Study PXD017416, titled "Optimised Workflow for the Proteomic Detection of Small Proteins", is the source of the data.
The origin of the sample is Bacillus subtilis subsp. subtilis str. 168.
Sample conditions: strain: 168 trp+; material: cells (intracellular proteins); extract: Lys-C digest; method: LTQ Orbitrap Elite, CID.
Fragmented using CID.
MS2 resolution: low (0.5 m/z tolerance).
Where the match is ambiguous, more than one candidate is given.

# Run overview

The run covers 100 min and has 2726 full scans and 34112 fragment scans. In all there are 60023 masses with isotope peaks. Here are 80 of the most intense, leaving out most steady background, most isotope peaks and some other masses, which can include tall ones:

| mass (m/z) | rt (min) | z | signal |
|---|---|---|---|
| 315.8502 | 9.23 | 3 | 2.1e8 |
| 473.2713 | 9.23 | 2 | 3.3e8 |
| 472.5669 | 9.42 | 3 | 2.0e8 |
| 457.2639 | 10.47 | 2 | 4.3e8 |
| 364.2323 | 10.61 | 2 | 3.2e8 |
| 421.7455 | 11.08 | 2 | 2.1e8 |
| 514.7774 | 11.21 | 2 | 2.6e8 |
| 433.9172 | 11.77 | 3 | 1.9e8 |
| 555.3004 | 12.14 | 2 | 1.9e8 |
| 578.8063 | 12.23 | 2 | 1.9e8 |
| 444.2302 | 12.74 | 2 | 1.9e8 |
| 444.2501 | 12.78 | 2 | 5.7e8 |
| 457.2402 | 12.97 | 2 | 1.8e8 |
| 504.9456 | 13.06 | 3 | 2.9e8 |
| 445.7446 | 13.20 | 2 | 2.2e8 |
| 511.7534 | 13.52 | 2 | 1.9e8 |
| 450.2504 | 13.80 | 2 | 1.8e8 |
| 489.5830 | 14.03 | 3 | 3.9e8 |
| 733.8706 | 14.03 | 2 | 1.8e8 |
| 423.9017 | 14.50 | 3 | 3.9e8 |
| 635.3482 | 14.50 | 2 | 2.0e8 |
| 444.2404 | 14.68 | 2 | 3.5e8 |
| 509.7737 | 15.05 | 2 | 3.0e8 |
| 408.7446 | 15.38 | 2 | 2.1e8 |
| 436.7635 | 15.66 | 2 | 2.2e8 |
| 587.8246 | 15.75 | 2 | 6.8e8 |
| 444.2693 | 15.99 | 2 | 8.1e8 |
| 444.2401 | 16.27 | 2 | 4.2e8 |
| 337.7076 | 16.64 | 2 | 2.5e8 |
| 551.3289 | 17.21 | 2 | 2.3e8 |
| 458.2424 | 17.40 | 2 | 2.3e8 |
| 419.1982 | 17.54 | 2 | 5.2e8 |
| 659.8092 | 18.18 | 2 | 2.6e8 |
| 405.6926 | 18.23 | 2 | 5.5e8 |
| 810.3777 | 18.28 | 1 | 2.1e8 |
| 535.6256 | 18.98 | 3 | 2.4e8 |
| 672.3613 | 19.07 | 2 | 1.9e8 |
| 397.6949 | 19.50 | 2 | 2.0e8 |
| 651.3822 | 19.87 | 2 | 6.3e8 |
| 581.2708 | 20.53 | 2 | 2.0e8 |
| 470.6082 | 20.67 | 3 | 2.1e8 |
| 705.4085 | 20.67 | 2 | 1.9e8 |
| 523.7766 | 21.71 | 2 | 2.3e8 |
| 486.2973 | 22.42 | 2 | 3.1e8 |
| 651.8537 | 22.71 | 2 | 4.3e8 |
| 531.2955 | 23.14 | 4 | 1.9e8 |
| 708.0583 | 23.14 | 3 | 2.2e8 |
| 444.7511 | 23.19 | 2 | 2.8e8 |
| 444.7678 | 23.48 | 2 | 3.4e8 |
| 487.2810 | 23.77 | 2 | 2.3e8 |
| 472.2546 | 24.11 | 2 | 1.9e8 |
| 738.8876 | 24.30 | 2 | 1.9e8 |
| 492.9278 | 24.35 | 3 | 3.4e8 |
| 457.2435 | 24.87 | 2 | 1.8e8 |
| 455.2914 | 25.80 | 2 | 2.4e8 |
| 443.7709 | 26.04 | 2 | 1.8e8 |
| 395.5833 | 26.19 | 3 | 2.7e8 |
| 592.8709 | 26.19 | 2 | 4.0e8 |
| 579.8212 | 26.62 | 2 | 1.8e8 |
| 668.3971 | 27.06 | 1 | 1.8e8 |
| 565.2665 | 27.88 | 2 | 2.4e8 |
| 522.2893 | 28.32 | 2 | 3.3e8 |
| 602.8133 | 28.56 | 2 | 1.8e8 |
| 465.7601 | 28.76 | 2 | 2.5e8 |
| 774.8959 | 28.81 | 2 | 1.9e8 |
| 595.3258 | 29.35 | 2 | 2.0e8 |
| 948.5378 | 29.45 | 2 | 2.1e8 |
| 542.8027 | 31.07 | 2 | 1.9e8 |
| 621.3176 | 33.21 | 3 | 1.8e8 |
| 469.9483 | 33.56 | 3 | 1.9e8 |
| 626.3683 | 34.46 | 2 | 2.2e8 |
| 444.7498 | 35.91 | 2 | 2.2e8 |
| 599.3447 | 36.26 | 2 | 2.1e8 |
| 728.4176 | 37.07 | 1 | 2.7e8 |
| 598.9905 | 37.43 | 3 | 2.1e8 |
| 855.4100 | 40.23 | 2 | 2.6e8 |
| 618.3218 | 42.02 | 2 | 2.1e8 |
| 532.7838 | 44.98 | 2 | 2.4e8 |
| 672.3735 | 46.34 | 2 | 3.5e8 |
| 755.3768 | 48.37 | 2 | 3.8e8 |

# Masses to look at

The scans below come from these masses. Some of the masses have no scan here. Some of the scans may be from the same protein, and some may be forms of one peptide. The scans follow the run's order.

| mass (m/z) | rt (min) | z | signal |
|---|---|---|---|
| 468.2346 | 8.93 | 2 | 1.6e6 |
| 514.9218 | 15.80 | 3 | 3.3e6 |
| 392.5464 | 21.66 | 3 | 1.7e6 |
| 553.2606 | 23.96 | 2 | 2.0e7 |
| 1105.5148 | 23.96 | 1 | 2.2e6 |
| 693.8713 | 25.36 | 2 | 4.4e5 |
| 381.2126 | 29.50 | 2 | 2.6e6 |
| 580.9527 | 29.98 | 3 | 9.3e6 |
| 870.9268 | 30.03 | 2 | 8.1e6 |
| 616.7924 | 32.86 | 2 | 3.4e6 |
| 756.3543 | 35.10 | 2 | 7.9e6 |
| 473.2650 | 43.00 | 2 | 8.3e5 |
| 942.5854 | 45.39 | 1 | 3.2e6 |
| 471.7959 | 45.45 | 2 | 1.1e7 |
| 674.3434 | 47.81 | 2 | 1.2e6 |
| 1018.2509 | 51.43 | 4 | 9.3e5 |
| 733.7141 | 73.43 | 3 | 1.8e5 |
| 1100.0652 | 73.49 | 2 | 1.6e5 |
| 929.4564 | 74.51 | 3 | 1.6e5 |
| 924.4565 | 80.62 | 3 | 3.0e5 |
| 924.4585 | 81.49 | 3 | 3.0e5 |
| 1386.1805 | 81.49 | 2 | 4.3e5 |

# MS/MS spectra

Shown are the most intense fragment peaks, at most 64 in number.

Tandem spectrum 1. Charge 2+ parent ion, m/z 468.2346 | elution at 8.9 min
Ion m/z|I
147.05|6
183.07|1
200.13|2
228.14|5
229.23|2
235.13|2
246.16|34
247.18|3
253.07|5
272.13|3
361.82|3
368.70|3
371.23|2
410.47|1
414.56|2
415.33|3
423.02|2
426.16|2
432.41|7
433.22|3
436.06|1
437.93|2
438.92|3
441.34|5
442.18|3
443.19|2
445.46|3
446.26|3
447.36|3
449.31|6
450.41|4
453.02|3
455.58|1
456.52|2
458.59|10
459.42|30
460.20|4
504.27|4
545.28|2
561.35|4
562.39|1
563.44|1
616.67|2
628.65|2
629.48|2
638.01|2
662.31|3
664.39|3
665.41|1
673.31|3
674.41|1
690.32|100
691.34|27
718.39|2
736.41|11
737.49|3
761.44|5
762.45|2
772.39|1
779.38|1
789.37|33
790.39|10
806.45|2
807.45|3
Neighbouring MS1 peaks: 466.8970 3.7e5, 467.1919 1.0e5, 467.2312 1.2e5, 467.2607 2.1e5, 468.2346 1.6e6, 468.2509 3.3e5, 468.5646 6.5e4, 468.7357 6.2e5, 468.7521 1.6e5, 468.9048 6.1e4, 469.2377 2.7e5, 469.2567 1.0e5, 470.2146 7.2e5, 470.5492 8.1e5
What each peak is: 147.05 -> y1; 246.16 -> y2; 432.41 -> y4; 664.39 -> y6; 272.13 -> b2; 504.27 -> b4; 561.35 -> b5; 690.32 -> b6; 789.37 -> b7; 228.14 -> y2-H2O; 415.33 -> y4-NH3; 545.28 -> y5-H2O; 673.31 -> b6-NH3; 662.31 -> a6; 459.42 -> precursor-H2O(2+); 562.39 -> b5+i; 665.41 -> y6+i; 674.41 -> b6-NH3+i; 691.34 -> b6+i; 790.39 -> b7+i
First choice: RDTMGEVK
Confidence: 0.99

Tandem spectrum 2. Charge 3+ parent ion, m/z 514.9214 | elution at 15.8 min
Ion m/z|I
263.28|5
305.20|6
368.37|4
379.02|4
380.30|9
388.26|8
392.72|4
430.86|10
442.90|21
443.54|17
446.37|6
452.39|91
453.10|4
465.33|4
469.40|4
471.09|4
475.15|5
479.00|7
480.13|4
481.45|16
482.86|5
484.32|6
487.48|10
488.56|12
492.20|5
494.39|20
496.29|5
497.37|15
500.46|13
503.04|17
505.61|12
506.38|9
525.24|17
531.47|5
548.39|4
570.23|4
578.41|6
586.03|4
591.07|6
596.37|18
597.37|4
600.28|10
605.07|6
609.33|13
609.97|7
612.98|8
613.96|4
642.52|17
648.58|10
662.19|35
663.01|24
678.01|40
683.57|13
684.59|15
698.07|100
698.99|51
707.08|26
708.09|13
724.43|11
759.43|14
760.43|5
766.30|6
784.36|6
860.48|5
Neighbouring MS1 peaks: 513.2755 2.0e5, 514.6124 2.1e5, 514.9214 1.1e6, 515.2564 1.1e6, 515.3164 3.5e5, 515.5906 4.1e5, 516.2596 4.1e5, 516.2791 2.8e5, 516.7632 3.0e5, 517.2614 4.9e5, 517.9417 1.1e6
What each peak is: 388.26 -> y4; 525.24 -> y5; 596.37 -> y6; 759.43 -> y7; 380.30 -> y7(2+); 860.48 -> y8; 430.86 -> y8(2+); 487.48 -> y9(2+); 609.33 -> y11(2+); 678.01 -> y12(2+); 452.39 -> y12(3+); 481.45 -> y13(3+); 570.23 -> b5; 784.36 -> b7; 392.72 -> b7(2+); 642.52 -> b12(2+); 597.37 -> y6+i; 760.43 -> y7+i
First choice: TSHDEITYAHGALK
Confidence: 0.99

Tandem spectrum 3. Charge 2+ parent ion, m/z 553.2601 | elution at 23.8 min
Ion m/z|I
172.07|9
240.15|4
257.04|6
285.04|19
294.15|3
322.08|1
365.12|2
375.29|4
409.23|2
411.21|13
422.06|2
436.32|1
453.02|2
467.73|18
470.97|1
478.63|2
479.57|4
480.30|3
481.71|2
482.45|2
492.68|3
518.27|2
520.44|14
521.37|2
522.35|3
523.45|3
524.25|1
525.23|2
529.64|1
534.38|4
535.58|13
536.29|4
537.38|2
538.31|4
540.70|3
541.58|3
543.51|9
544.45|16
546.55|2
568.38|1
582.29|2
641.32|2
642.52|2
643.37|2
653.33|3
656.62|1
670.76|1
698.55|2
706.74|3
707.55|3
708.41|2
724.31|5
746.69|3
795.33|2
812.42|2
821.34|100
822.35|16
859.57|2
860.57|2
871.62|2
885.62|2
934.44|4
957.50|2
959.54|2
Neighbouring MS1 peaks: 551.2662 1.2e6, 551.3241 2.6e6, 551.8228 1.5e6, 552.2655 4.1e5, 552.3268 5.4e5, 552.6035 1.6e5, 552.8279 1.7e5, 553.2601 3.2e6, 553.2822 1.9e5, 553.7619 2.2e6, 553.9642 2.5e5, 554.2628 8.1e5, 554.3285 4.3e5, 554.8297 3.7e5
What each peak is: 294.15 -> y2; 409.23 -> y3; 538.31 -> y4; 653.33 -> y5; 724.31 -> y6; 821.34 -> y7; 411.21 -> y7(2+); 934.44 -> y8; 467.73 -> y8(2+); 172.07 -> b2; 285.04 -> b3; 812.42 -> b8; 959.54 -> b9; 365.12 -> b4-NH3; 544.45 -> precursor-H2O(2+); 822.35 -> y7+i
First choice: GNLPADEDFK
Confidence: 0.99

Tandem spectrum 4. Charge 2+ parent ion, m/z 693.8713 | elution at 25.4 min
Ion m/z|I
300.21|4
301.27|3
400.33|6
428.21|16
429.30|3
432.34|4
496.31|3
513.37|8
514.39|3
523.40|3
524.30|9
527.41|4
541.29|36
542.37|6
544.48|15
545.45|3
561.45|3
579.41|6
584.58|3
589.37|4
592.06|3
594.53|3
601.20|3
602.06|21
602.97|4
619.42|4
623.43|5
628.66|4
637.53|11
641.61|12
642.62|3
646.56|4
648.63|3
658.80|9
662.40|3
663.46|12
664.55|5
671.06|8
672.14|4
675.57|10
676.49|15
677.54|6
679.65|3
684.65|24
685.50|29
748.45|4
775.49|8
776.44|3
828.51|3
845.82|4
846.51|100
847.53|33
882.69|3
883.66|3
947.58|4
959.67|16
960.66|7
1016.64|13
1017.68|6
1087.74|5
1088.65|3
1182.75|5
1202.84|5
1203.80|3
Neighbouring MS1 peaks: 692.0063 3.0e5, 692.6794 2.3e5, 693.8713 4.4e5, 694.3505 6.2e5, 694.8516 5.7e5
What each peak is: 646.56 -> y5; 775.49 -> y6; 846.51 -> y7; 959.67 -> y8; 1016.64 -> y9; 1087.74 -> y10; 544.48 -> y10(2+); 602.06 -> y11(2+); 637.53 -> y12(2+); 300.21 -> b3; 428.21 -> b5; 541.29 -> b6; 828.51 -> y7-H2O; 523.40 -> b6-H2O; 524.30 -> b6-NH3; 400.33 -> a5; 513.37 -> a6; 429.30 -> b5+i; 542.37 -> b6+i; 776.44 -> y6+i; 847.53 -> y7+i; 960.66 -> y8+i; 1017.68 -> y9+i; 1088.65 -> y10+i
First choice: LADAGLAEEELKK
Confidence: 0.90

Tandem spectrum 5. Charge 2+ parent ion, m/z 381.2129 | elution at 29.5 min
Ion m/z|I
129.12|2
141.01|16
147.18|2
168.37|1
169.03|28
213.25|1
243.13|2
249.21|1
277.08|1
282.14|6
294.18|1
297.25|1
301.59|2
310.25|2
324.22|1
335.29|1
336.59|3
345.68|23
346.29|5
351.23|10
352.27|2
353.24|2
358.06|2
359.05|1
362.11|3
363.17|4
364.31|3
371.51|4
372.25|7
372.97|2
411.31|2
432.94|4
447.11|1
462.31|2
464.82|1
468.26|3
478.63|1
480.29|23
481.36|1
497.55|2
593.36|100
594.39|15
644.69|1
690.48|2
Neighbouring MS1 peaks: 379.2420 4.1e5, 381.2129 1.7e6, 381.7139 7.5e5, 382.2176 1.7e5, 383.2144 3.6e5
What each peak is: nothing assigned
First choice: not identified

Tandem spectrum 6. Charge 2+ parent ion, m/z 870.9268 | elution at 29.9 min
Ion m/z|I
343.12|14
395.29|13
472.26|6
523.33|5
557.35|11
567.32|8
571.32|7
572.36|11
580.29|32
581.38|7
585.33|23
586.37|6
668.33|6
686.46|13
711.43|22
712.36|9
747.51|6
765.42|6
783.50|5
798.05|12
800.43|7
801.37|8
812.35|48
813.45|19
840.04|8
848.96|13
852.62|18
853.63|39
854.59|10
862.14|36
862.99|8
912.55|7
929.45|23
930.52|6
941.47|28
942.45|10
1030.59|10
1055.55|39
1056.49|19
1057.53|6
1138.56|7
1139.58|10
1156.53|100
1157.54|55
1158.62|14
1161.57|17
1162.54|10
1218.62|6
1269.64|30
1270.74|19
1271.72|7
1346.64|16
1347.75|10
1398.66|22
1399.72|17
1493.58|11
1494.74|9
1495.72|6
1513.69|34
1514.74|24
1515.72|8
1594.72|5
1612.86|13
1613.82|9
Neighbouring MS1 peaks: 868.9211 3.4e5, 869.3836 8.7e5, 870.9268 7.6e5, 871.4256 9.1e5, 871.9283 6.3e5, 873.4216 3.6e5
What each peak is: 395.29 -> y3; 523.33 -> y4; 580.29 -> y5; 711.43 -> y6; 812.35 -> y7; 941.47 -> y8; 1055.55 -> y9; 1156.53 -> y10; 1269.64 -> y11; 1398.66 -> y12; 1513.69 -> y13; 1612.86 -> y14; 343.12 -> b3; 472.26 -> b4; 585.33 -> b5; 686.46 -> b6; 800.43 -> b7; 929.45 -> b8; 1030.59 -> b9; 1161.57 -> b10; 1218.62 -> b11; 1346.64 -> b12; 1493.58 -> b13; 747.51 -> b13(2+); 1138.56 -> y10-H2O; 1139.58 -> y10-NH3; 567.32 -> b5-H2O; 668.33 -> b6-H2O; 783.50 -> b7-NH3; 912.55 -> b8-NH3; 557.35 -> a5; 798.05 -> b14(2+) or y14-H2O(2+); 862.14 -> precursor-H2O(2+); 581.38 -> y5+i; 586.37 -> b5+i; 712.36 -> y6+i; 813.45 -> y7+i; 930.52 -> b8+i; 942.45 -> y8+i; 1056.49 -> y9+i; 1157.54 -> y10+i; 1162.54 -> b10+i; 1270.74 -> y11+i; 1347.75 -> b12+i; 1399.72 -> y12+i; 1494.74 -> b13+i; 1514.74 -> y13+i; 1613.82 -> y14+i
First choice: KVDEITNETMGQFTK
Confidence: 0.99

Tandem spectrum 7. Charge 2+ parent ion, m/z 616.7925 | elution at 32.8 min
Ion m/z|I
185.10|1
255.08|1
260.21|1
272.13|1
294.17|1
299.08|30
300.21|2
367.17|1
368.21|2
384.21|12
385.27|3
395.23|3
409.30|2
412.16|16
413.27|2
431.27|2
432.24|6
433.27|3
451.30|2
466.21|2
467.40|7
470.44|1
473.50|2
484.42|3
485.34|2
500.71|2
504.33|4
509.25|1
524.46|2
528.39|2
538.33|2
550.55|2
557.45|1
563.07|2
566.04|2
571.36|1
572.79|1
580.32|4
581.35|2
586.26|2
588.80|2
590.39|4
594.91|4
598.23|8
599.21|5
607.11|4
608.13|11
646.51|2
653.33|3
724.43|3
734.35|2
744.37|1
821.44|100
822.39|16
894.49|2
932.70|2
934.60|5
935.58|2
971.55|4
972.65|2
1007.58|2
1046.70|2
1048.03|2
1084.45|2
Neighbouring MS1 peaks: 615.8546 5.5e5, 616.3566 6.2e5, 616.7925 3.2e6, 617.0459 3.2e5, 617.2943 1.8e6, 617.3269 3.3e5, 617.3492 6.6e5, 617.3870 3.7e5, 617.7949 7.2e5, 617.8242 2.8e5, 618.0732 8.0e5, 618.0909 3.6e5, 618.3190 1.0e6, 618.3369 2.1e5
Compared with scan 3, the neutral mass is about 127.06 Da heavier. Shared peaks include that scan's y4, y5, y6, y7 and y8. Shifted by that mass: scan 3's b2 to 299.08 (b3 here), b3 to 412.16 (b4 here).
What each peak is: 538.33 -> y4; 653.33 -> y5; 724.43 -> y6; 821.44 -> y7; 934.60 -> y8; 299.08 -> b3; 412.16 -> b4; 580.32 -> b6; 395.23 -> b4-NH3; 384.21 -> a4; 608.13 -> precursor-H2O(2+); 413.27 -> b4+i; 581.35 -> b6+i; 822.39 -> y7+i; 935.58 -> y8+i
First choice: (+26)-TGNLPADEDFK
Confidence: 0.85

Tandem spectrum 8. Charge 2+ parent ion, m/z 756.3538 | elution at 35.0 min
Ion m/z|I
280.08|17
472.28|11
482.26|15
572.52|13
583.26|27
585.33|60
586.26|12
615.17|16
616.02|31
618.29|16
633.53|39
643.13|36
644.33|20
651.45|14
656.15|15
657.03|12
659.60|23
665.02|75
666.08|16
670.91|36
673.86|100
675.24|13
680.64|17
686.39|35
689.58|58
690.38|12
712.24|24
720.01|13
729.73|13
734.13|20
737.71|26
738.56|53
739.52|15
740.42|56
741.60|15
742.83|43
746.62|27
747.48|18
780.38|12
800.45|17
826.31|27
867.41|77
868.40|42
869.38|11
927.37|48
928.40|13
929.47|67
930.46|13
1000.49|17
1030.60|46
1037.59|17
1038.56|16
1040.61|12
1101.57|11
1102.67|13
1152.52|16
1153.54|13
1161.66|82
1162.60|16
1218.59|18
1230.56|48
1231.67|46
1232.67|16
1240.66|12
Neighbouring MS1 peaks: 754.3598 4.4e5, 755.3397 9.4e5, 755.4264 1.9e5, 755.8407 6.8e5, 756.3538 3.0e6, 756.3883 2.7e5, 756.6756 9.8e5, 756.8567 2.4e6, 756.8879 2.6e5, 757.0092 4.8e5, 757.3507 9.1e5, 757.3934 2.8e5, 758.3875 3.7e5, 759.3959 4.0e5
Compared with scan 6, the neutral mass is about 229.15 Da lighter. The peaks in common include scan 6's b4, b5, b6, b7, b8, b9, b10 and b11. Shifted by that mass: scan 6's y6 to 482.26 (y4 here), y7 to 583.26 (y5 here), y8 to 712.24 (y6 here), y9 to 826.31 (y7 here), y10 to 927.37 (y8 here).
What each peak is: 482.26 -> y4; 583.26 -> y5; 712.24 -> y6; 826.31 -> y7; 927.37 -> y8; 1040.61 -> y9; 472.28 -> b4; 585.33 -> b5; 686.39 -> b6; 800.45 -> b7; 929.47 -> b8; 1030.60 -> b9; 1161.66 -> b10; 1218.59 -> b11; 673.86 -> b12(2+); 1152.52 -> y10-NH3; 586.26 -> b5+i; 928.40 -> y8+i; 930.46 -> b8+i; 1153.54 -> y10-NH3+i; 1162.60 -> b10+i
First choice: KVDEITNETMGQF
Confidence: 0.99

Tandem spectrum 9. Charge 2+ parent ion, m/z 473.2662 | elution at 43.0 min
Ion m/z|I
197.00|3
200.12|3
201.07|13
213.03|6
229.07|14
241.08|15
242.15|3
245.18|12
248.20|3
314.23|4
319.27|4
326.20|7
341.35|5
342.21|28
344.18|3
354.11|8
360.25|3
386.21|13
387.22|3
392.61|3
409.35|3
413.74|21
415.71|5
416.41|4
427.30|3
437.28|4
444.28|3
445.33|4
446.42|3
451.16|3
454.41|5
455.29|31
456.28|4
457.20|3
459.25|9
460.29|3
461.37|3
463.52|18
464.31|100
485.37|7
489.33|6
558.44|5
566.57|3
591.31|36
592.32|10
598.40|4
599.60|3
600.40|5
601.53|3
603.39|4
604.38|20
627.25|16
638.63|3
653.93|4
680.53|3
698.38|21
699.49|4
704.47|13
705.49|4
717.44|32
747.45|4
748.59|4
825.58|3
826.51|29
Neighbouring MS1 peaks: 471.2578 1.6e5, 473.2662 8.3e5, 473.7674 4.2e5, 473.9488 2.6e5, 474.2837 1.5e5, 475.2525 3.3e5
What each peak is: 248.20 -> y2; 319.27 -> y3; 489.33 -> y5; 245.18 -> y5(2+); 604.38 -> y6; 717.44 -> y7; 229.07 -> b2; 342.21 -> b3; 627.25 -> b6; 698.38 -> b7; 826.51 -> b8; 413.74 -> b8(2+); 201.07 -> a2; 314.23 -> a3; 464.31 -> precursor-H2O(2+)
First choice: DLLDGIAKT
Confidence: 0.99

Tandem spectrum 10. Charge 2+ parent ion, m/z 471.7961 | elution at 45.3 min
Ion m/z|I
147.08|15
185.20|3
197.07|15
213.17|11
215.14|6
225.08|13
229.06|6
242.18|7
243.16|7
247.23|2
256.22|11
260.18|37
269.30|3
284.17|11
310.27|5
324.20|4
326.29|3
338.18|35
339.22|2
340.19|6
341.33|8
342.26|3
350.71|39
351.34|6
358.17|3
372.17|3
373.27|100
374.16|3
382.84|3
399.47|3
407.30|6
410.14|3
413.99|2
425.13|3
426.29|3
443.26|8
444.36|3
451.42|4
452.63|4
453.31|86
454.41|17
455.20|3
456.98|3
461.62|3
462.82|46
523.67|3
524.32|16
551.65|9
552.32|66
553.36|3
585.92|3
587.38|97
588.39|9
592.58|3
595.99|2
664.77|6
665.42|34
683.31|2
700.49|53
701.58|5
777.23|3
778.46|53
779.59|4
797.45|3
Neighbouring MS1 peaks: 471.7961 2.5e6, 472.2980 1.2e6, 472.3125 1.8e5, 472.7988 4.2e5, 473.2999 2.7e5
What each peak is: 147.08 -> y1; 260.18 -> y2; 373.27 -> y3; 587.38 -> y5; 700.49 -> y6; 350.71 -> y6(2+); 683.31 -> b6; 242.18 -> y2-H2O; 225.08 -> b2-H2O; 338.18 -> b3-H2O; 453.31 -> b4-H2O; 552.32 -> b5-H2O; 665.42 -> b6-H2O; 778.46 -> b7-H2O; 215.14 -> a2; 443.26 -> a4; 462.82 -> precursor-H2O(2+); 374.16 -> y3+i; 454.41 -> b4-H2O+i; 553.36 -> b5-H2O+i; 588.39 -> y5+i; 701.58 -> y6+i; 779.59 -> b7-H2O+i
First choice: EILDVIIK
Confidence: 0.99

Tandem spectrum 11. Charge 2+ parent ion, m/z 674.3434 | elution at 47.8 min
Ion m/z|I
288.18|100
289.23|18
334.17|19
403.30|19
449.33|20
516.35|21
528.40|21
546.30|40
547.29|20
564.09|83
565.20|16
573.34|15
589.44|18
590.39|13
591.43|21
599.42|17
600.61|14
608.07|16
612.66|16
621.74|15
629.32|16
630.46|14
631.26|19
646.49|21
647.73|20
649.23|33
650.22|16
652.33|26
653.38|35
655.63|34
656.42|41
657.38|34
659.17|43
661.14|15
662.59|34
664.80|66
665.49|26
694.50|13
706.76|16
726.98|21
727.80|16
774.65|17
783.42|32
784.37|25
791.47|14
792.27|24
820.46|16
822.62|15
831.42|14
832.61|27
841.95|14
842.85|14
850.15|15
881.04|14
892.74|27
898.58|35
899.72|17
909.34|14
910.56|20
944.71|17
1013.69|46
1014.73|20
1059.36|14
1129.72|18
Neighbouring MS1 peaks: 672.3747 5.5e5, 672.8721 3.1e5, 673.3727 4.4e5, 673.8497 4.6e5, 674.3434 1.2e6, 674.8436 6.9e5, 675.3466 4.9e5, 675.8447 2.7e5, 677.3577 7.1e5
What each peak is: 288.18 -> y2; 403.30 -> y3; 573.34 -> y5; 783.42 -> y7; 898.58 -> y8; 1013.69 -> y9; 334.17 -> b3; 449.33 -> b4; 1059.36 -> b10; 652.33 -> y6-H2O; 546.30 -> b5-H2O; 564.09 -> b5 or y10(2+); 664.80 -> precursor-H2O(2+); 899.72 -> y8+i; 1014.73 -> y9+i
First choice: GYLDDIPVADIR as its M+1 isotope
Confidence: 0.90

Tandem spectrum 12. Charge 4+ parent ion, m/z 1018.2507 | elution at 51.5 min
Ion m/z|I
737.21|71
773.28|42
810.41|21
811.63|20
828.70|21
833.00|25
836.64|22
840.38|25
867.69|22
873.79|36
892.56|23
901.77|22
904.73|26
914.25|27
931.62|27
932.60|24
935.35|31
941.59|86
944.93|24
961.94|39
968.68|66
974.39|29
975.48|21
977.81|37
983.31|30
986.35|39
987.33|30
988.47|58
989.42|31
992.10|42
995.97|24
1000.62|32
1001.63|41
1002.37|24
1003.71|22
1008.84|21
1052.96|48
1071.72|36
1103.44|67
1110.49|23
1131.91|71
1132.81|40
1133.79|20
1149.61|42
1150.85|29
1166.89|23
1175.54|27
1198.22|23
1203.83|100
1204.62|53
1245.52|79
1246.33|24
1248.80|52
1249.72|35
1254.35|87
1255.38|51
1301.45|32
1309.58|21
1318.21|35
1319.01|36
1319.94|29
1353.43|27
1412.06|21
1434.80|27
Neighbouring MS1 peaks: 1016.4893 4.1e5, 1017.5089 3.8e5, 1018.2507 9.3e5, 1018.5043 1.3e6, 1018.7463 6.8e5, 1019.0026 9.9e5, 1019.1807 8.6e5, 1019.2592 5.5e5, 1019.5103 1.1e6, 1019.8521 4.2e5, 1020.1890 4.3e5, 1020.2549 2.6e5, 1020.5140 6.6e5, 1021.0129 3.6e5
What each peak is: 988.47 -> y18(2+); 1052.96 -> y19(2+); 1103.44 -> y20(2+); 1131.91 -> y21(2+); 1175.54 -> y22(2+); 1319.01 -> y25(2+); 1412.06 -> y26(2+); 941.59 -> y26(3+); 840.38 -> b7; 1149.61 -> b10; 1248.80 -> b11; 1434.80 -> b12; 904.73 -> b16(2+); 1249.72 -> b11+i
First choice: GKYDDNFPLVVWQTGSGTQ(deam)SNMNMNEVVANRATALLK
Confidence: 0.20
Lower-ranked matches: GKYDDNFPLVVWQTGSGTQSNMNMNEVVANRATALLK as its M+1 isotope (0.10)

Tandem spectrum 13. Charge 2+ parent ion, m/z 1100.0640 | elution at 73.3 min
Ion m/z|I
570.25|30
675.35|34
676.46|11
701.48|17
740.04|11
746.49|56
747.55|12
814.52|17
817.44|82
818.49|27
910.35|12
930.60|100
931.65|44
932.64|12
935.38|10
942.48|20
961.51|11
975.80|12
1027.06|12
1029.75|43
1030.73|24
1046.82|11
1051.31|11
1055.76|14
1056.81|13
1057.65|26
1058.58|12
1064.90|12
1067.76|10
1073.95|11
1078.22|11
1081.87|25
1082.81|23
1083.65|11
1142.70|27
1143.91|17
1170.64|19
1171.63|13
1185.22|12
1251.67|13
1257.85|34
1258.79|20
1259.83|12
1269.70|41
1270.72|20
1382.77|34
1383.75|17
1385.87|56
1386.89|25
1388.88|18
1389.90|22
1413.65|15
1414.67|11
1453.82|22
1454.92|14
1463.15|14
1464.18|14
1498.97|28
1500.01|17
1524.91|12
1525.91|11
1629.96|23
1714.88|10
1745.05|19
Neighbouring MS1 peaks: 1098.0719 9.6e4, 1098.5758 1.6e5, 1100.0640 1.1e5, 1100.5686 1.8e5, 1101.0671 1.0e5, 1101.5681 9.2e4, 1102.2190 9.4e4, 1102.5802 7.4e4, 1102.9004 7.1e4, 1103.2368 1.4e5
What each peak is: 675.35 -> y6; 746.49 -> y7; 817.44 -> y8; 930.60 -> y9; 1029.75 -> y10; 1142.70 -> y11; 1257.85 -> y12; 1385.87 -> y13; 1498.97 -> y14; 1629.96 -> y15; 1745.05 -> y16; 570.25 -> b5; 701.48 -> b6; 814.52 -> b7; 942.48 -> b8; 1057.65 -> b9; 1170.64 -> b10; 1269.70 -> b11; 1382.77 -> b12; 1453.82 -> b13; 1524.91 -> b14; 1251.67 -> b11-H2O; 676.46 -> y6+i; 747.55 -> y7+i; 818.49 -> y8+i; 931.65 -> y9+i; 1030.73 -> y10+i; 1058.58 -> b9+i; 1171.63 -> b10+i; 1258.79 -> y12+i; 1270.72 -> b11+i; 1383.75 -> b12+i; 1386.89 -> y13+i; 1454.92 -> b13+i; 1500.01 -> y14+i; 1525.91 -> b14+i
First choice: PEDIDMLQDLVLAATNEALK
Confidence: 0.99

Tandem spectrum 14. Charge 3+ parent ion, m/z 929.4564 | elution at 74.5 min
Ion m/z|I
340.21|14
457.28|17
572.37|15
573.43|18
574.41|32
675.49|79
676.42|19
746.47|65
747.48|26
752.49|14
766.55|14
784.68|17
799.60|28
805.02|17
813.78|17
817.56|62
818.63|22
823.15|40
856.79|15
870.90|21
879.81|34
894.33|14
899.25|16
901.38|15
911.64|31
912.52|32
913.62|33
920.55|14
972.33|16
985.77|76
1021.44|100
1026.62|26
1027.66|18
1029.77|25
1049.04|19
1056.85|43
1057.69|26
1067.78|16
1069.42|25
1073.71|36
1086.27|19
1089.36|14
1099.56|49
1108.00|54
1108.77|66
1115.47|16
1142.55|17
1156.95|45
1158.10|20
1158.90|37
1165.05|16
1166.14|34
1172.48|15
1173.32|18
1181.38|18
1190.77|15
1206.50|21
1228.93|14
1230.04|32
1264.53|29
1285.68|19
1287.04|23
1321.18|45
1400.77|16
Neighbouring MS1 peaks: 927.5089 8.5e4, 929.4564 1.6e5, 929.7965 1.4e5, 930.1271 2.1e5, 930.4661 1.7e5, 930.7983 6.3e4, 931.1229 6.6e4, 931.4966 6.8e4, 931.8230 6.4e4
Relative to scan 13, the neutral mass is about 587.23 Da heavier. Shared peaks include that scan's y6, y7, y8 and y10.
What each peak is: 574.41 -> y5; 675.49 -> y6; 746.47 -> y7; 817.56 -> y8; 1029.77 -> y10; 1108.00 -> y20(2+); 457.28 -> b4; 572.37 -> b5; 1026.62 -> b9; 823.15 -> b14(2+); 879.81 -> b15(2+); 985.77 -> b17(2+); 1021.44 -> b18(2+); 1056.85 -> b19(2+); 1228.93 -> b22(2+); 799.60 -> y8-H2O; 340.21 -> b3-H2O; 913.62 -> b8 or y9-NH3; 1264.53 -> b23(2+) or y23(2+); 676.42 -> y6+i; 747.48 -> y7+i; 818.63 -> y8+i; 1027.66 -> b9+i
First choice: EEVVDPEDIDM(ox)LQDLVLAATNEALK
Confidence: 0.99

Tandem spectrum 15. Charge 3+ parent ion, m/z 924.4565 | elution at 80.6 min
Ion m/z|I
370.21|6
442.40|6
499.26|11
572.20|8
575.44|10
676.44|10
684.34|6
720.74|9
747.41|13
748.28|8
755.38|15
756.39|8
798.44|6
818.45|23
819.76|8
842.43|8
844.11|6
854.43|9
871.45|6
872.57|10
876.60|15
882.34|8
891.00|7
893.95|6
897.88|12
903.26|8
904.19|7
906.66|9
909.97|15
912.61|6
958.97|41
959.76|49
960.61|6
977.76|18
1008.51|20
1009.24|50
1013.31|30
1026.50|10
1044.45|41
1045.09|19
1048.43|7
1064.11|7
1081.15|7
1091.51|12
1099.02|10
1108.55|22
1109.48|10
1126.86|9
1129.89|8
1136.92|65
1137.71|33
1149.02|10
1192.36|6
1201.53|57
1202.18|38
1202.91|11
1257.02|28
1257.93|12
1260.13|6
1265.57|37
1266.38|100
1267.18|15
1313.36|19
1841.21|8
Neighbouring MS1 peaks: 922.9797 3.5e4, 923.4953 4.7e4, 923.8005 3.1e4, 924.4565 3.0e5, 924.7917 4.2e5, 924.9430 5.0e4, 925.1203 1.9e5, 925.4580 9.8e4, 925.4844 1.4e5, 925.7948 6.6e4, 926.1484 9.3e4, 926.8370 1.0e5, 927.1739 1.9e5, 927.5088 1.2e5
What each peak is: 575.44 -> y5; 676.44 -> y6; 747.41 -> y7; 818.45 -> y8; 572.20 -> b5; 798.44 -> b7; 1026.50 -> b9; 871.45 -> b15(2+); 977.76 -> b17(2+); 1013.31 -> b18(2+); 1048.43 -> b19(2+); 1099.02 -> b20(2+); 1313.36 -> b24(2+); 442.40 -> y4-H2O; 1091.51 -> y20-H2O(2+); 1149.02 -> y21-H2O(2+); 1008.51 -> b9-H2O; 684.34 -> b12-H2O(2+); 1257.02 -> y23(2+) or b23(2+); 748.28 -> y7+i
First choice: EEVVDPEDIDMLQDLVLAATN(deam)EALK
Confidence: 0.85

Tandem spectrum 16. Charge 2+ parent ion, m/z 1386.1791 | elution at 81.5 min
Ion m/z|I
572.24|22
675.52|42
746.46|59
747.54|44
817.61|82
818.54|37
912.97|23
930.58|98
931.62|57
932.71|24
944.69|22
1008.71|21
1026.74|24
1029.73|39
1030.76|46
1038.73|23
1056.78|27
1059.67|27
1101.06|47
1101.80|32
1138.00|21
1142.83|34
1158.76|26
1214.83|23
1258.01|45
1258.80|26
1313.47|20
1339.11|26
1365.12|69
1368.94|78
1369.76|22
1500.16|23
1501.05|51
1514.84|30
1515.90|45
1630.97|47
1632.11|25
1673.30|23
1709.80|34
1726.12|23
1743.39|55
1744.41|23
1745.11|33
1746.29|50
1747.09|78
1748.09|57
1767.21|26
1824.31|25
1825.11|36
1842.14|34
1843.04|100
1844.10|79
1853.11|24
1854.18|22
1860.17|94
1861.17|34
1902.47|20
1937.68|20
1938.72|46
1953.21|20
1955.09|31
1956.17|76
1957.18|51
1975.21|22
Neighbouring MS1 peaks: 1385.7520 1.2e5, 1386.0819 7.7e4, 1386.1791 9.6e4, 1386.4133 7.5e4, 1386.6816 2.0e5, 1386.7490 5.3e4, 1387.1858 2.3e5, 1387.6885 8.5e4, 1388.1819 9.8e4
Against scan 14, this peptide measures about 15.00 Da lighter. The peaks in common include that scan's b5, b9, y6, y7, y8 and y10.
What each peak is: 675.52 -> y6; 746.46 -> y7; 817.61 -> y8; 930.58 -> y9; 1029.73 -> y10; 1142.83 -> y11; 1258.01 -> y12; 1500.16 -> y14; 1630.97 -> y15; 1746.29 -> y16; 572.24 -> b5; 1026.74 -> b9; 1514.84 -> b13; 1955.09 -> b17; 1008.71 -> b9-H2O; 1842.14 -> b16 or y17-NH3; 818.54 -> y8+i; 931.62 -> y9+i; 1632.11 -> y15+i
First choice: EEVVDPEDIDMLQ(deam)DLVLAATNEALK
Confidence: 0.95

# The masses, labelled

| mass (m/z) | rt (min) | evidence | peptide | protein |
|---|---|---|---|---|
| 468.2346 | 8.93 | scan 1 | RDTMGEVK | fumC |
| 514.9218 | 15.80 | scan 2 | TSHDEITYAHGALK | fumC |
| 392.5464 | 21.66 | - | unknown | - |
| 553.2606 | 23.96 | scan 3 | GNLPADEDFK | atpA |
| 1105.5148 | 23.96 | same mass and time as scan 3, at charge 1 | GNLPADEDFK | atpA |
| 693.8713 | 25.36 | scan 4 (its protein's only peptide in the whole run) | LADAGLAEEELKK | comEB (rests on one peptide) |
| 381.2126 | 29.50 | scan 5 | unknown | - |
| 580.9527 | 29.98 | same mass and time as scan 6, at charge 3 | KVDEITNETMGQFTK | yaaK |
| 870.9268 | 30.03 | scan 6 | KVDEITNETMGQFTK | yaaK |
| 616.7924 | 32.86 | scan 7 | (+26)-TGNLPADEDFK | atpA |
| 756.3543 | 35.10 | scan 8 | KVDEITNETMGQF | yaaK |
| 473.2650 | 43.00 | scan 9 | DLLDGIAKT | atpA |
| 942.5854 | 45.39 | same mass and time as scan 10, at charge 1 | EILDVIIK | yaaK |
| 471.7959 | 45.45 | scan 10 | EILDVIIK | yaaK |
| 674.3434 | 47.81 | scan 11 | GYLDDIPVADIR as its M+1 isotope | atpA |
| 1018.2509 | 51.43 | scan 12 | GKYDDNFPLVVWQTGSGTQ(deam)SNMNMNEVVANRATALLK (only a guess) | fumC, if the peptide is right |
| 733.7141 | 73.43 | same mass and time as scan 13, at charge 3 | PEDIDMLQDLVLAATNEALK | yaaK |
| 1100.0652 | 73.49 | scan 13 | PEDIDMLQDLVLAATNEALK | yaaK |
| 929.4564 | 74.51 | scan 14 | EEVVDPEDIDM(ox)LQDLVLAATNEALK | yaaK |
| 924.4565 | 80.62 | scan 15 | EEVVDPEDIDMLQDLVLAATN(deam)EALK | yaaK |
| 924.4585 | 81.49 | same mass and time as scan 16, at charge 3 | EEVVDPEDIDMLQ(deam)DLVLAATNEALK | yaaK |
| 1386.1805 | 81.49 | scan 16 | EEVVDPEDIDMLQ(deam)DLVLAATNEALK | yaaK |

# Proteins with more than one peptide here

- Scans 1 and 2: 2 peptides of Fumarate hydratase class II (fumC, P07343). These scans cover residues 7-14 and 267-280 of its 462 residues. Scan 12 may belong here too.
- Scans 3, 7, 9 and 11: 4 peptides of ATP synthase subunit alpha (atpA, P37808). These scans cover residues 443-454 and 470-488 of its 502 residues.
- Scans 6, 8, 10, 13, 14, 15 and 16: 5 peptides of Nucleoid-associated protein YaaK (yaaK, P24281). These scans cover residues 52-99 of its 107 residues.